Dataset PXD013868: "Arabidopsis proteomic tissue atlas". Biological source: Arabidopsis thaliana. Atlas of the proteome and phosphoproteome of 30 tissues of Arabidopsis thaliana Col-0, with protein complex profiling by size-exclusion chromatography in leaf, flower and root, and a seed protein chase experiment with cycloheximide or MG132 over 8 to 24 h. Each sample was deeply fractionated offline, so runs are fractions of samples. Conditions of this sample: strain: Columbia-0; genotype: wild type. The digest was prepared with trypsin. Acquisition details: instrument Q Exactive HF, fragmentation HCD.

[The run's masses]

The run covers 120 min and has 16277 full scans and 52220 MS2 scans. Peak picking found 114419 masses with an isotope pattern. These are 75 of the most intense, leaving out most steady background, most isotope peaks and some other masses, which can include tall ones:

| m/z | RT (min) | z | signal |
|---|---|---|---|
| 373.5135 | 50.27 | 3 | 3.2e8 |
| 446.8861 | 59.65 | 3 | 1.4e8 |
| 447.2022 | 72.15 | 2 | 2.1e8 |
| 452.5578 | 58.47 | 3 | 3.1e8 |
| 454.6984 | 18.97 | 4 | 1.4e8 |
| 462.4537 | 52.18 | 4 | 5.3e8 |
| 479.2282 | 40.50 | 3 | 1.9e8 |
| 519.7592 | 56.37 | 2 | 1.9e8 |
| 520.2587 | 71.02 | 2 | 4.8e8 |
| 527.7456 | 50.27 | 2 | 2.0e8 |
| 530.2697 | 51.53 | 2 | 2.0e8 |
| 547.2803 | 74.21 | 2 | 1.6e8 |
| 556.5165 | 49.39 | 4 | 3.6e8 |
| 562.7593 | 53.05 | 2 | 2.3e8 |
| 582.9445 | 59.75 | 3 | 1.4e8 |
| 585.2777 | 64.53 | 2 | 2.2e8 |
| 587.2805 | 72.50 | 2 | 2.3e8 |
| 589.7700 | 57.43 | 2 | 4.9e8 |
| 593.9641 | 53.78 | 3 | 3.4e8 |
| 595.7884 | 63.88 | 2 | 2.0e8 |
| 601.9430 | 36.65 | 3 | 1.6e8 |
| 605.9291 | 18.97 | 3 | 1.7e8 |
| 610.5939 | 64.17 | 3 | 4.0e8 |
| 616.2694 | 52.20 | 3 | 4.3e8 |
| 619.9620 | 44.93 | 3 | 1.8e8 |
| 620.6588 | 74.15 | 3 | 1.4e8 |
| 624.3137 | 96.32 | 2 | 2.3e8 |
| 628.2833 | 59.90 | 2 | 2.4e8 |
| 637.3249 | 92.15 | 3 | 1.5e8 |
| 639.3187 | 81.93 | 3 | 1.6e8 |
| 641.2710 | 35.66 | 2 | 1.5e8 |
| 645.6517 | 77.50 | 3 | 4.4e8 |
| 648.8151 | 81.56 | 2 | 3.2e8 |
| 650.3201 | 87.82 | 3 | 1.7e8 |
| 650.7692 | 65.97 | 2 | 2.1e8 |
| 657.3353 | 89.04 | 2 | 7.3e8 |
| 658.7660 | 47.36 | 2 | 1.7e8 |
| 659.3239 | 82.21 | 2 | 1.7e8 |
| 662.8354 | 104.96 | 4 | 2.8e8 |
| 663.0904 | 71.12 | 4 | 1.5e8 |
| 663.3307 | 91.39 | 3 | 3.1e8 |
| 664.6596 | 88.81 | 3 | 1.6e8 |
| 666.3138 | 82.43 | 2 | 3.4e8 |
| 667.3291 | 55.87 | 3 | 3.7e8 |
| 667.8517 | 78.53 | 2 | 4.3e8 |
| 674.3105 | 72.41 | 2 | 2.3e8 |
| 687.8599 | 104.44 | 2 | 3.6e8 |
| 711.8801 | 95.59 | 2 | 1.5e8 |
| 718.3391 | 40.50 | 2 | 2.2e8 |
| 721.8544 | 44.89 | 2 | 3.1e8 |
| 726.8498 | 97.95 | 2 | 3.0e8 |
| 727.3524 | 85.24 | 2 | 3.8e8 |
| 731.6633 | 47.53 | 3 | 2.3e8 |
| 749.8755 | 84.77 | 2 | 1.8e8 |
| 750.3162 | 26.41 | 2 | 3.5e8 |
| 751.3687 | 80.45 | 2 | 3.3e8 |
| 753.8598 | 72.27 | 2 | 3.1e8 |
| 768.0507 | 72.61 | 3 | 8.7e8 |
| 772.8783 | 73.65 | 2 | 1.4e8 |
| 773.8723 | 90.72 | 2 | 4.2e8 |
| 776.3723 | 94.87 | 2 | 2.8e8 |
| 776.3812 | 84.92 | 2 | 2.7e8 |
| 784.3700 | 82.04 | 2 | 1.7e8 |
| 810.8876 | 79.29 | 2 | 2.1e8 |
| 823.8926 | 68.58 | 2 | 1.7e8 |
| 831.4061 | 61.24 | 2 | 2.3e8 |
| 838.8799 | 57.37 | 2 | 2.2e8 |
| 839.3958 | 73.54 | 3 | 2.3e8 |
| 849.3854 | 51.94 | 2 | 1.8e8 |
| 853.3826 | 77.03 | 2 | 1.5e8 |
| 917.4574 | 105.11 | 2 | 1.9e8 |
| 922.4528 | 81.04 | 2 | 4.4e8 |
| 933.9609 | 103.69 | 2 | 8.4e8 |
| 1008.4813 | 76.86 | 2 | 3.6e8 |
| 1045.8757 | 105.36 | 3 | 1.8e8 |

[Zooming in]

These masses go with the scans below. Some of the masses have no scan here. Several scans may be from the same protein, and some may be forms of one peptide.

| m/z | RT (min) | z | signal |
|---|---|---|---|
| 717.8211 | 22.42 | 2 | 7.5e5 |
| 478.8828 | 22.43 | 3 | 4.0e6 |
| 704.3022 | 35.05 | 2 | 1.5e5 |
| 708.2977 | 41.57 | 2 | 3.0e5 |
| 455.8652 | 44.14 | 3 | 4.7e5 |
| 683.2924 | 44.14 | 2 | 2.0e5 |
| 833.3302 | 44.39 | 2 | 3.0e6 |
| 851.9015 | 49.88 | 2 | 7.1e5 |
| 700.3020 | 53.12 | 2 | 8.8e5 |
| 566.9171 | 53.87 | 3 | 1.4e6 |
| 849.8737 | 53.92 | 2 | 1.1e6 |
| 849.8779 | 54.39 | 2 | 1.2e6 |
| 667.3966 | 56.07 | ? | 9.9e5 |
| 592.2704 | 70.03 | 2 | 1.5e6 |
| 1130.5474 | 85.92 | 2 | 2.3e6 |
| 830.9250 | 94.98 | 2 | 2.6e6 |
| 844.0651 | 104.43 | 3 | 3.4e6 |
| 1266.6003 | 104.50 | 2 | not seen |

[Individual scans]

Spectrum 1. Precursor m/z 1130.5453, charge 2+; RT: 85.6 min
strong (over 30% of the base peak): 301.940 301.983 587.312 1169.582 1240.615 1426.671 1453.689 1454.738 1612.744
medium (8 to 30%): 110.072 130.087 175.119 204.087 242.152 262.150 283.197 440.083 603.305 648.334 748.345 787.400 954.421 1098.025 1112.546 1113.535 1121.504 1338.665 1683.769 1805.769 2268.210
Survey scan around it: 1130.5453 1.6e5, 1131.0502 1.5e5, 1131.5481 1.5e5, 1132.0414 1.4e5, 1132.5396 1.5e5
Ranked matches:
#1 FTSQLAWADAGPEVAEPEVSR (near certain)
Source protein: Eukaryotic translation initiation factor 3 subunit M (AT9943_LOCUS19229, A0A7G2F7U5)
Annotated peaks: 175.12 is y1 | 262.15 is y2 | 587.31 is y5 | 787.40 is y7 | 1112.55 is y10 | 1169.58 is y11 | 1240.62 is y12 | 1426.67 is y14 | 1612.74 is y15 | 1683.77 is y16 | 648.33 is b6

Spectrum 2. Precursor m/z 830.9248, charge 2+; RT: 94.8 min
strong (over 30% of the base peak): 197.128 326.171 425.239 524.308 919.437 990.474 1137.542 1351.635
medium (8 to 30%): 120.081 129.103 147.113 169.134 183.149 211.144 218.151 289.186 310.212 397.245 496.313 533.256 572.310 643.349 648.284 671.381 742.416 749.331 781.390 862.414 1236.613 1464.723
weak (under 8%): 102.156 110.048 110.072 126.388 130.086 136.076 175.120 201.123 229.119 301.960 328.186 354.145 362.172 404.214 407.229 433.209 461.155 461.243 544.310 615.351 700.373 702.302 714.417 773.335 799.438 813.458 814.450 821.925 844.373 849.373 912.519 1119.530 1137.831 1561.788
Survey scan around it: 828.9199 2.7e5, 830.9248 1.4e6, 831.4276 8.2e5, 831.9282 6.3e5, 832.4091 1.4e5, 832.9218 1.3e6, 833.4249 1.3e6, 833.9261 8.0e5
Ranked matches:
#1 VPIDVFAGITDEDAAK (near certain)
Source protein: Succinate--CoA ligase [ADP-forming] subunit beta, mitochondrial (At2g20420, O82662)
Annotated peaks: 147.11 is y1 | 218.15 is y2 | 289.19 is y3 | 404.21 is y4 | 533.26 is y5 | 648.28 is y6 | 749.33 is y7 | 862.41 is y8 | 919.44 is y9 | 990.47 is y10 | 1137.54 is y11 | 1236.61 is y12 | 1351.64 is y13 | 1464.72 is y14 | 781.39 is y15²⁺ | 197.13 is b2 | 310.21 is b3 | 425.24 is b4 | 524.31 is b5 | 671.38 is b6 | 742.42 is b7 | 799.44 is b8 | 912.52 is b9 | 129.10 is y1-H2O | 130.09 is y1-NH3 | 201.12 is y2-NH3 | 1119.53 is y11-H2O | 407.23 is b4-H2O | 169.13 is a2 | 397.25 is a4 | 496.31 is a5 | 714.42 is a7 | 821.93 is prec-H2O²⁺ | 183.15 is internal-PI-CO | 211.14 is internal-PI | 229.12 is internal-ID | 326.17 is internal-PID | 328.19 is internal-IDV | 362.17 is internal-DVF | 433.21 is internal-DVFA | 461.16 is internal-TDED | 572.31 is internal-PIDVF | 643.35 is internal-PIDVFA | 120.08 is F immonium

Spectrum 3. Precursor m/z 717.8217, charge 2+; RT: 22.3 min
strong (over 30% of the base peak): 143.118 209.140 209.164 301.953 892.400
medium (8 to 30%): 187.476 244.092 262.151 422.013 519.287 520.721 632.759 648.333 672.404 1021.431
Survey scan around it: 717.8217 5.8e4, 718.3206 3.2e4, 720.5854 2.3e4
Ranked matches:
#1 GIDQEDEEKESR (near certain)
Source protein: Thylakoid membrane protein TERC, chloroplastic (TERC, F4JZG9)
Annotated peaks: 262.15 is y2 | 519.29 is y4 | 648.33 is y5 | 892.40 is y7 | 1021.43 is y8 | 632.76 is y10²⁺ | 143.12 is a2

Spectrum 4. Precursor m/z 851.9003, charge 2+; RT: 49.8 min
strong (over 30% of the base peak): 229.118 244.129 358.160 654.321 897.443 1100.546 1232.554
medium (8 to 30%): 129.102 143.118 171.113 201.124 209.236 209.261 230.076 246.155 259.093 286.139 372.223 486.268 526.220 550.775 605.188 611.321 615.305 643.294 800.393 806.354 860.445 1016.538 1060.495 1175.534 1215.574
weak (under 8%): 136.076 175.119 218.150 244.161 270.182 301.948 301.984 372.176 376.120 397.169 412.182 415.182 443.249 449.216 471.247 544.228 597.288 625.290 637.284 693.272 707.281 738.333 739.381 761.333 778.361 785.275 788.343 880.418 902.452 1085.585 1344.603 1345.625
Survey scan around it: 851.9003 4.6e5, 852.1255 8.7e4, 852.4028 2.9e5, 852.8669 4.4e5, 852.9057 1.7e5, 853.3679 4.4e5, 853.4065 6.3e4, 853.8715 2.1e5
Ranked matches:
#1 VEELGDYPGQENKPQ (near certain)
Source protein: Cytokinin riboside 5'-monophosphate phosphoribohydrolase LOG8 (LOG8, Q84MC2)
Annotated peaks: 244.13 is y2 | 372.22 is y3 | 486.27 is y4 | 615.31 is y5 | 800.39 is y7 | 897.44 is y8 | 1060.50 is y9 | 1175.53 is y10 | 1232.55 is y11 | 1345.63 is y12 | 229.12 is b2 | 358.16 is b3 | 471.25 is b4 | 643.29 is b6 | 806.35 is b7 | 880.42 is y8-NH3 | 625.29 is b6-H2O | 788.34 is b7-H2O | 201.12 is a2 | 443.25 is a4 | 778.36 is a7 | 143.12 is internal-LG-CO | 171.11 is internal-LG | 259.09 is internal-EE | 286.14 is internal-LGD | 372.18 is internal-EEL | 412.18 is internal-PGQE | 415.18 is internal-ELGD | 654.32 is internal-PGQENK | 136.08 is Y immonium

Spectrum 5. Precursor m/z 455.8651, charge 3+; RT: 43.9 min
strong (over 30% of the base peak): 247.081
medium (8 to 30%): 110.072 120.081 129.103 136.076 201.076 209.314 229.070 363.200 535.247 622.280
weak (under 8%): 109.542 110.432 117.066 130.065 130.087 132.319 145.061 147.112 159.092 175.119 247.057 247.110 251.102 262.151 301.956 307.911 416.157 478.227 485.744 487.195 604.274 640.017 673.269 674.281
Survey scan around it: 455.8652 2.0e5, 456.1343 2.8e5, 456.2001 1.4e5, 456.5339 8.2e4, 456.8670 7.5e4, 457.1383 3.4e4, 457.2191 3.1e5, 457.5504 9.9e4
Ranked matches:
#1 DYHAWASGDTSR (near certain)
Source protein: At5g04440 (At5g04440, Q500X2)
Annotated peaks: 175.12 is y1 | 262.15 is y2 | 363.20 is y3 | 478.23 is y4 | 535.25 is y5 | 622.28 is y6 | 416.16 is b3 | 487.20 is b4 | 673.27 is b5 | 604.27 is y6-H2O | 251.10 is a2 | 110.07 is H immonium | 136.08 is Y immonium | 159.09 is W immonium

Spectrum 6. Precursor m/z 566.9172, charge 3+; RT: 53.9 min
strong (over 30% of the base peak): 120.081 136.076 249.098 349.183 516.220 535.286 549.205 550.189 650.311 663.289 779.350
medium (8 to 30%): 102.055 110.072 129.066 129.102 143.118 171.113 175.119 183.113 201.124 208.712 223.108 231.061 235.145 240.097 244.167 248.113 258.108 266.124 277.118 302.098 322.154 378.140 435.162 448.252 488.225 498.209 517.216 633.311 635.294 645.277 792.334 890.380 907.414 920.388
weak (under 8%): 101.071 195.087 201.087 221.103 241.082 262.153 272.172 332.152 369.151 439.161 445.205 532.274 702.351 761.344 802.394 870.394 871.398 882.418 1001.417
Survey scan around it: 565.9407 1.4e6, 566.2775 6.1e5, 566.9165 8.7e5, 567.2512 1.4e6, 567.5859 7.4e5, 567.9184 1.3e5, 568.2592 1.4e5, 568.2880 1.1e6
Ranked matches:
#1 HGSSFFEQEDSVSSR (near certain)
Source protein: Reticulon-like protein B8 (RTNLB8, Q9SS37)
Annotated peaks: 175.12 is y1 | 262.15 is y2 | 349.18 is y3 | 448.25 is y4 | 535.29 is y5 | 650.31 is y6 | 779.35 is y7 | 907.41 is y8 | 195.09 is b2 | 369.15 is b4 | 516.22 is b5 | 663.29 is b6 | 332.15 is b6²⁺ | 792.33 is b7 | 920.39 is b8 | 761.34 is y7-H2O | 890.38 is y8-NH3 | 445.21 is y8-H2O²⁺ | 498.21 is b5-H2O | 645.28 is b6-H2O | 488.23 is a5 | 635.29 is a6 | 240.10 is internal-EQ-H2O | 258.11 is internal-EQ | 277.12 is internal-FE | 101.07 is Q immonium | 102.06 is E immonium | 110.07 is H immonium | 120.08 is F immonium

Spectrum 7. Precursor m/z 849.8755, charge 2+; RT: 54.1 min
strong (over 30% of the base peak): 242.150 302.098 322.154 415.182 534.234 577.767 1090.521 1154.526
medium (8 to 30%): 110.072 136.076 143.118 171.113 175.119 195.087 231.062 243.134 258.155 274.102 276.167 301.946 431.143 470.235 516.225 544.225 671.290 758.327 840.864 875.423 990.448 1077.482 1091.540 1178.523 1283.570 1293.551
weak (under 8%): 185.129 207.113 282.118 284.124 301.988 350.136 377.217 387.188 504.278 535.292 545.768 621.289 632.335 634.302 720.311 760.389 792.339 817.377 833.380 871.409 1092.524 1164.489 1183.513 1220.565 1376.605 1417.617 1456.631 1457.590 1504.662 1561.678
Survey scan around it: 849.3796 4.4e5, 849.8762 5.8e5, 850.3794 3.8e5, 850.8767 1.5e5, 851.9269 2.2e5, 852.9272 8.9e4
Ranked matches:
#1 DDALEPADLSHPDM(ox)R selected as M+1 (very likely)
Source protein: 2-methyl-6-phytyl-1,4-hydroquinone methyltransferase, chloroplastic (VTE3, Q9LY74)
Annotated peaks: 175.12 is y1 | 322.15 is y2 | 534.23 is y4 | 671.29 is y5 | 758.33 is y6 | 871.41 is y7 | 1154.53 is y10 | 577.77 is y10²⁺ | 1283.57 is y11 | 231.06 is b2 | 302.10 is b3 | 415.18 is b4 | 544.23 is b5 | 1376.61 is b13 | 258.16 is y2-CH4SO | 470.24 is y4-CH4SO | 516.23 is y4-H2O | 1090.52 is y10-CH4SO | 545.77 is y10-CH4SO²⁺ | 274.10 is a3 | 387.19 is a4 | 817.38 is prec-CH4SO²⁺ | 840.86 is prec-NH3²⁺ | 185.13 is internal-AL | 243.13 is internal-LE | 284.12 is internal-PAD | 110.07 is H immonium

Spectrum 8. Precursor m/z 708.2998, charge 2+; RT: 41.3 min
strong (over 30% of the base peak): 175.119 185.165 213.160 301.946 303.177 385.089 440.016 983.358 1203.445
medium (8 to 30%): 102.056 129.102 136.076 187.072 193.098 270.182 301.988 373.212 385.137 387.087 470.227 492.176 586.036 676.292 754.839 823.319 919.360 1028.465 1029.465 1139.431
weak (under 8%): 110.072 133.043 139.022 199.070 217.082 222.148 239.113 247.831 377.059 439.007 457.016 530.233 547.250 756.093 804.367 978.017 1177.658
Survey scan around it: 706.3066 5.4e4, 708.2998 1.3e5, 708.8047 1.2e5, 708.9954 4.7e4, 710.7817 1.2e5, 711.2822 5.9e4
Ranked matches:
#1 LVGYC(cam)M(ox)EEDQR (near certain)
Source protein: Serine/threonine-protein kinase PBL36 (PBL36, F4J0D2)
Annotated peaks: 175.12 is y1 | 303.18 is y2 | 547.25 is y4 | 676.29 is y5 | 823.32 is y6 | 983.36 is y7 | 492.18 is y7²⁺ | 1203.45 is y9 | 213.16 is b2 | 270.18 is b3 | 919.36 is y7-CH4SO | 185.17 is a2 | 102.06 is E immonium | 133.04 is C(cam) immonium | 136.08 is Y immonium

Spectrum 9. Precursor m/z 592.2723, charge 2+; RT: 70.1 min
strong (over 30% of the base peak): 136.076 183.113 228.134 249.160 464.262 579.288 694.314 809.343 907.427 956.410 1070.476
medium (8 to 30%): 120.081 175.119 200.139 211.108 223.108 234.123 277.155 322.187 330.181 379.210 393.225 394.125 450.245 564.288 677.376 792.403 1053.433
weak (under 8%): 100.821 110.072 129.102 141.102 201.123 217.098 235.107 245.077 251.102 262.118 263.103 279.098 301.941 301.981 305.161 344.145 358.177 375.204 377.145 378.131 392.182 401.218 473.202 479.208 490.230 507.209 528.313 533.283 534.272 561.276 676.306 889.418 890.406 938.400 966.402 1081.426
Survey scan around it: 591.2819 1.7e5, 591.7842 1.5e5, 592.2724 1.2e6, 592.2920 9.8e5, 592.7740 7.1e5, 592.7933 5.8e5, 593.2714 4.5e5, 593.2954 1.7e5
Ranked matches:
#1 LNFDDN(deam)AAFR (near certain)
Source protein: Succinate--CoA ligase [ADP-forming] subunit beta, mitochondrial (At2g20420, O82662)
Annotated peaks: 175.12 is y1 | 322.19 is y2 | 393.23 is y3 | 464.26 is y4 | 579.29 is y5 | 694.31 is y6 | 809.34 is y7 | 956.41 is y8 | 228.13 is b2 | 375.20 is b3 | 490.23 is b4 | 305.16 is y2-NH3 | 676.31 is y6-H2O | 938.40 is y8-H2O | 1053.43 is y9-NH3 | 211.11 is b2-NH3 | 358.18 is b3-NH3 | 473.20 is b4-NH3 | 200.14 is a2 | 234.12 is internal-NF-CO | 235.11 is internal-FD-CO | 262.12 is internal-NF | 263.10 is internal-FD | 377.15 is internal-NFD | 378.13 is internal-FDD | 120.08 is F immonium

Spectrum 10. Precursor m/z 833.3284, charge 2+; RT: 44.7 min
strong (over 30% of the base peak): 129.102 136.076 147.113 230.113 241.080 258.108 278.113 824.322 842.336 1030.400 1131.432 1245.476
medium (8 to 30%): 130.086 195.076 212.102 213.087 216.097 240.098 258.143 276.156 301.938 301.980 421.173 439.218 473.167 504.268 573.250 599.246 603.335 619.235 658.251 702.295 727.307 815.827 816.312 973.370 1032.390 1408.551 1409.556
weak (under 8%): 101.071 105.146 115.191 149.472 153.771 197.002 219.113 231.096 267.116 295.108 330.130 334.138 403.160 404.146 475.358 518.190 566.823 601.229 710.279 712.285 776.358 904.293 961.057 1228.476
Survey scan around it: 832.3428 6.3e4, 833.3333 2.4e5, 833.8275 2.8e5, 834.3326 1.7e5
Ranked matches:
#1 QEYNTGMDQC(cam)YEK (near certain)
Source protein: GDSL esterase/lipase 22 (GLL22, Q1H583)
Annotated peaks: 147.11 is y1 | 276.16 is y2 | 439.22 is y3 | 599.25 is y4 | 727.31 is y5 | 842.34 is y6 | 973.37 is y7 | 1030.40 is y8 | 1131.43 is y9 | 1245.48 is y10 | 1408.55 is y11 | 258.11 is b2 | 421.17 is b3 | 824.32 is b7 | 129.10 is y1-H2O | 130.09 is y1-NH3 | 258.14 is y2-H2O | 710.28 is y5-NH3 | 1228.48 is y10-NH3 | 240.10 is b2-H2O | 241.08 is b2-NH3 | 403.16 is b3-H2O | 404.15 is b3-NH3 | 518.19 is b4-NH3 | 619.24 is b5-NH3 | 101.07 is a1 | 230.11 is a2 | 216.10 is internal-NT | 278.11 is internal-YN | 136.08 is Y immonium | 1409.56 is y11 M+1

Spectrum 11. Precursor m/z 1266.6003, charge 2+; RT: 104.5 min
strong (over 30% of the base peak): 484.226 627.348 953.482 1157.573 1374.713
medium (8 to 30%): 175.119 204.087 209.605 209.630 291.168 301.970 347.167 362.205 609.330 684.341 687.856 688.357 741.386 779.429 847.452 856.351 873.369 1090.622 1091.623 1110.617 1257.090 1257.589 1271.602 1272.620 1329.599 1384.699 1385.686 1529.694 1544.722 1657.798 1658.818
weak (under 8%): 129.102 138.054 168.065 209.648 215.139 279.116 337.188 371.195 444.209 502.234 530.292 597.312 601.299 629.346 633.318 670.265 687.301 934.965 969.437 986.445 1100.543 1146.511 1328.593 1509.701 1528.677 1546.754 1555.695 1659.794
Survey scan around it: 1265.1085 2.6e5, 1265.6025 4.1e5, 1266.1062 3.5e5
Ranked matches:
#1 GADSLENWLC(cam)INGFPATSIHGDR selected as M+2 (near certain)
Source protein: DEAD-box ATP-dependent RNA helicase 37 (RH37, Q84W89)
Annotated peaks: 175.12 is y1 | 347.17 is y3 | 484.23 is y4 | 597.31 is y5 | 684.34 is y6 | 953.48 is y9 | 1100.54 is y10 | 1157.57 is y11 | 1271.60 is y12 | 1384.70 is y13 | 1544.72 is y14 | 1657.80 is y15 | 444.21 is b5 | 687.30 is b7 | 873.37 is b8 | 986.45 is b9 | 670.27 is b7-NH3 | 856.35 is b8-NH3 | 969.44 is b9-NH3 | 1257.09 is prec-NH3²⁺ | 1257.59 is prec-NH3²⁺ M+1

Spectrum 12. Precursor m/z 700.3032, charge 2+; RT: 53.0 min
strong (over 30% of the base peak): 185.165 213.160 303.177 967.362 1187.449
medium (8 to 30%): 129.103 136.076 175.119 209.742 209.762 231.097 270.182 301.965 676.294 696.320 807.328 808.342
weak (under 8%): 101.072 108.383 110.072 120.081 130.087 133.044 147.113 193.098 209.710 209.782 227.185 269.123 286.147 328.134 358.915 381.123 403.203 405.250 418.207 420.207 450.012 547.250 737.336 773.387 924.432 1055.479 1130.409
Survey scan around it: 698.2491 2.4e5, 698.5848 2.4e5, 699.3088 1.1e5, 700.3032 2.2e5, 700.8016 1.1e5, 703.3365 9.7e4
Against scan 8, the neutral mass is about 15.99 Da lighter. The peaks in common include that scan's b2, b3, y1, y2, y4 and y5. Moved by the same mass: that scan's y6 to 807.33, y7 to 967.36, y9 to 1187.45.
Ranked matches:
#1 LVGYC(cam)MEEDQR (near certain)
Source protein: Serine/threonine-protein kinase PBL36 (PBL36, F4J0D2)
Annotated peaks: 175.12 is y1 | 303.18 is y2 | 418.21 is y3 | 547.25 is y4 | 676.29 is y5 | 807.33 is y6 | 967.36 is y7 | 1187.45 is y9 | 213.16 is b2 | 270.18 is b3 | 286.15 is y2-NH3 | 185.17 is a2 | 381.12 is internal-GYC(cam) | 101.07 is Q immonium | 133.04 is C(cam) immonium | 136.08 is Y immonium

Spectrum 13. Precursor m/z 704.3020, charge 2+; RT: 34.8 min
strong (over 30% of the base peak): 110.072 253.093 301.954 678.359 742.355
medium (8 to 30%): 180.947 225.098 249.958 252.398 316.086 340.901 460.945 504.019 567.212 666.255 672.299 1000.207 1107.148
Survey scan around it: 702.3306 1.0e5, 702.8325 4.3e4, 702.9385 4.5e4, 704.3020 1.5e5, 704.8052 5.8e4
Ranked matches:
#1 HDSYYPPPEM(ox)R (toss-up)
Source protein: Flowering locus K homology domain (FLK, Q9SR13), if the peptide is right
Annotated peaks: 742.36 is y6 | 253.09 is b2 | 666.26 is b5 | 678.36 is y6-CH4SO | 225.10 is a2 | 110.07 is H immonium

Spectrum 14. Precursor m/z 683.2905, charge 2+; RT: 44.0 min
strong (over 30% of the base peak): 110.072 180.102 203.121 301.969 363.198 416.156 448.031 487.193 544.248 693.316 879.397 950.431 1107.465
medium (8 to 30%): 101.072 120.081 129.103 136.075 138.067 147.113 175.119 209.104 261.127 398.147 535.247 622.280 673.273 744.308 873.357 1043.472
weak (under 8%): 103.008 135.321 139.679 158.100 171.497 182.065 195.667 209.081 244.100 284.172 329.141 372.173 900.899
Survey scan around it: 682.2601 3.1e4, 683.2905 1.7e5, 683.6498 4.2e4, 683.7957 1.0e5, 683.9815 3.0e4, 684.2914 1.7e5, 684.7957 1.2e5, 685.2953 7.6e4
Same neutral mass as scan 5, in a different charge state and at about the same time. Recurring here: that scan's b3, b4, b5, y1, y3, y5 and y6.
Ranked matches:
#1 DYHAWASGDTSR (very likely)
Source protein: At5g04440 (At5g04440, Q500X2)
Annotated peaks: 175.12 is y1 | 363.20 is y3 | 535.25 is y5 | 622.28 is y6 | 693.32 is y7 | 879.40 is y8 | 950.43 is y9 | 544.25 is y10²⁺ | 416.16 is b3 | 487.19 is b4 | 673.27 is b5 | 744.31 is b6 | 398.15 is b3-H2O | 209.10 is internal-HA | 110.07 is H immonium | 136.08 is Y immonium

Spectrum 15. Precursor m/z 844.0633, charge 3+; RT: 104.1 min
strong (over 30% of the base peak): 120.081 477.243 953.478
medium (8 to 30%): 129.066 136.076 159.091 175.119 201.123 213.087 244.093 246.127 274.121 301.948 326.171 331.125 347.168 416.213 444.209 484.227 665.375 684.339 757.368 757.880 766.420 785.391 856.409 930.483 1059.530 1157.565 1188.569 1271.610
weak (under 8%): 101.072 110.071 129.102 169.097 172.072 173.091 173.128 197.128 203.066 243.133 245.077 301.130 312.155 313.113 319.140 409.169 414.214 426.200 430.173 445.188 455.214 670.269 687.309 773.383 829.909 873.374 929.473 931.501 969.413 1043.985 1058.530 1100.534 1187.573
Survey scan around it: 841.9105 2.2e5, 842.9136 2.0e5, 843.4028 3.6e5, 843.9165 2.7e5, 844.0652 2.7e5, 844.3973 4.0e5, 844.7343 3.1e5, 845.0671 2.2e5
Ranked matches:
#1 GADSLENWLC(cam)INGFPATSIHGDR (near certain)
Source protein: DEAD-box ATP-dependent RNA helicase 37 (RH37, Q84W89)
Annotated peaks: 175.12 is y1 | 347.17 is y3 | 484.23 is y4 | 684.34 is y6 | 785.39 is y7 | 953.48 is y9 | 477.24 is y9²⁺ | 1100.53 is y10 | 1157.57 is y11 | 1271.61 is y12 | 1043.99 is y18²⁺ | 129.07 is b2 | 244.09 is b3 | 331.13 is b4 | 444.21 is b5 | 873.37 is b8 | 313.11 is b4-H2O | 426.20 is b5-H2O | 670.27 is b7-NH3 | 101.07 is a2 | 416.21 is a5 | 169.10 is internal-PA | 172.07 is internal-NG | 173.09 is internal-AT | 173.13 is internal-SL-CO | 201.12 is internal-SL | 203.07 is internal-DS | 243.13 is internal-LE | 246.13 is internal-LC(cam)-CO | 274.12 is internal-LC(cam) | 301.13 is internal-NW | 319.14 is internal-NGF | 414.21 is internal-NWL | 430.17 is internal-ENW | 445.19 is internal-C(cam)ING | 110.07 is H immonium | 120.08 is F immonium | 159.09 is W immonium

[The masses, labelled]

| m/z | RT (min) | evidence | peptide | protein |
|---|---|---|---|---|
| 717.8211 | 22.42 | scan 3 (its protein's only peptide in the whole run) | GIDQEDEEKESR | TERC (rests on one peptide) |
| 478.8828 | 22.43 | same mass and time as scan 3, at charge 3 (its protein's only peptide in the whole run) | GIDQEDEEKESR | TERC (rests on one peptide) |
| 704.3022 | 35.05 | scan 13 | HDSYYPPPEM(ox)R (uncertain) | FLK, if the peptide is right |
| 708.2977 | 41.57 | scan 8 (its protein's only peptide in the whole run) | LVGYC(cam)M(ox)EEDQR | PBL36 (rests on one peptide) |
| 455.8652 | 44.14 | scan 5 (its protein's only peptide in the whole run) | DYHAWASGDTSR | At5g04440 (Q500X2) (rests on one peptide) |
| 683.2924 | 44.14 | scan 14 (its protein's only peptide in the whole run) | DYHAWASGDTSR | At5g04440 (Q500X2) (rests on one peptide) |
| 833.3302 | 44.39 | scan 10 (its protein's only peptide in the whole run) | QEYNTGMDQC(cam)YEK | GLL22 (rests on one peptide) |
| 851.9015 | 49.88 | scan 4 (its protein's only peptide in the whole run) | VEELGDYPGQENKPQ | LOG8 (rests on one peptide) |
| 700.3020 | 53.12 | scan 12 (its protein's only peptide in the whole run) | LVGYC(cam)MEEDQR | PBL36 (rests on one peptide) |
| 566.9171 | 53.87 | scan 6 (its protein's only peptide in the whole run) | HGSSFFEQEDSVSSR | RTNLB8 (rests on one peptide) |
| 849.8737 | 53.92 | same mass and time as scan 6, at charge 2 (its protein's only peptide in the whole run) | HGSSFFEQEDSVSSR | RTNLB8 (rests on one peptide) |
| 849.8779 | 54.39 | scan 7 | DDALEPADLSHPDM(ox)R selected as M+1 | VTE3 |
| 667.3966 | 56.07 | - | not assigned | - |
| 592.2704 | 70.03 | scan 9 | LNFDDN(deam)AAFR | At2g20420 |
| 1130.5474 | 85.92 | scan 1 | FTSQLAWADAGPEVAEPEVSR | Eukaryotic translation initiation factor 3 subunit M (A0A7G2F7U5) |
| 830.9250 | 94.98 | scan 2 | VPIDVFAGITDEDAAK | At2g20420 |
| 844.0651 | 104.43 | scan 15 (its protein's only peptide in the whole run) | GADSLENWLC(cam)INGFPATSIHGDR | RH37 (rests on one peptide) |
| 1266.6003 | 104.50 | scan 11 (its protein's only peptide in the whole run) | GADSLENWLC(cam)INGFPATSIHGDR selected as M+2 | RH37 (rests on one peptide) |

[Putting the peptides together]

- Scans 2 and 9: 2 peptides of Succinate--CoA ligase [ADP-forming] subunit beta, mitochondrial (At2g20420, O82662). These scans cover residues 181-196 and 250-259 of its 421 residues.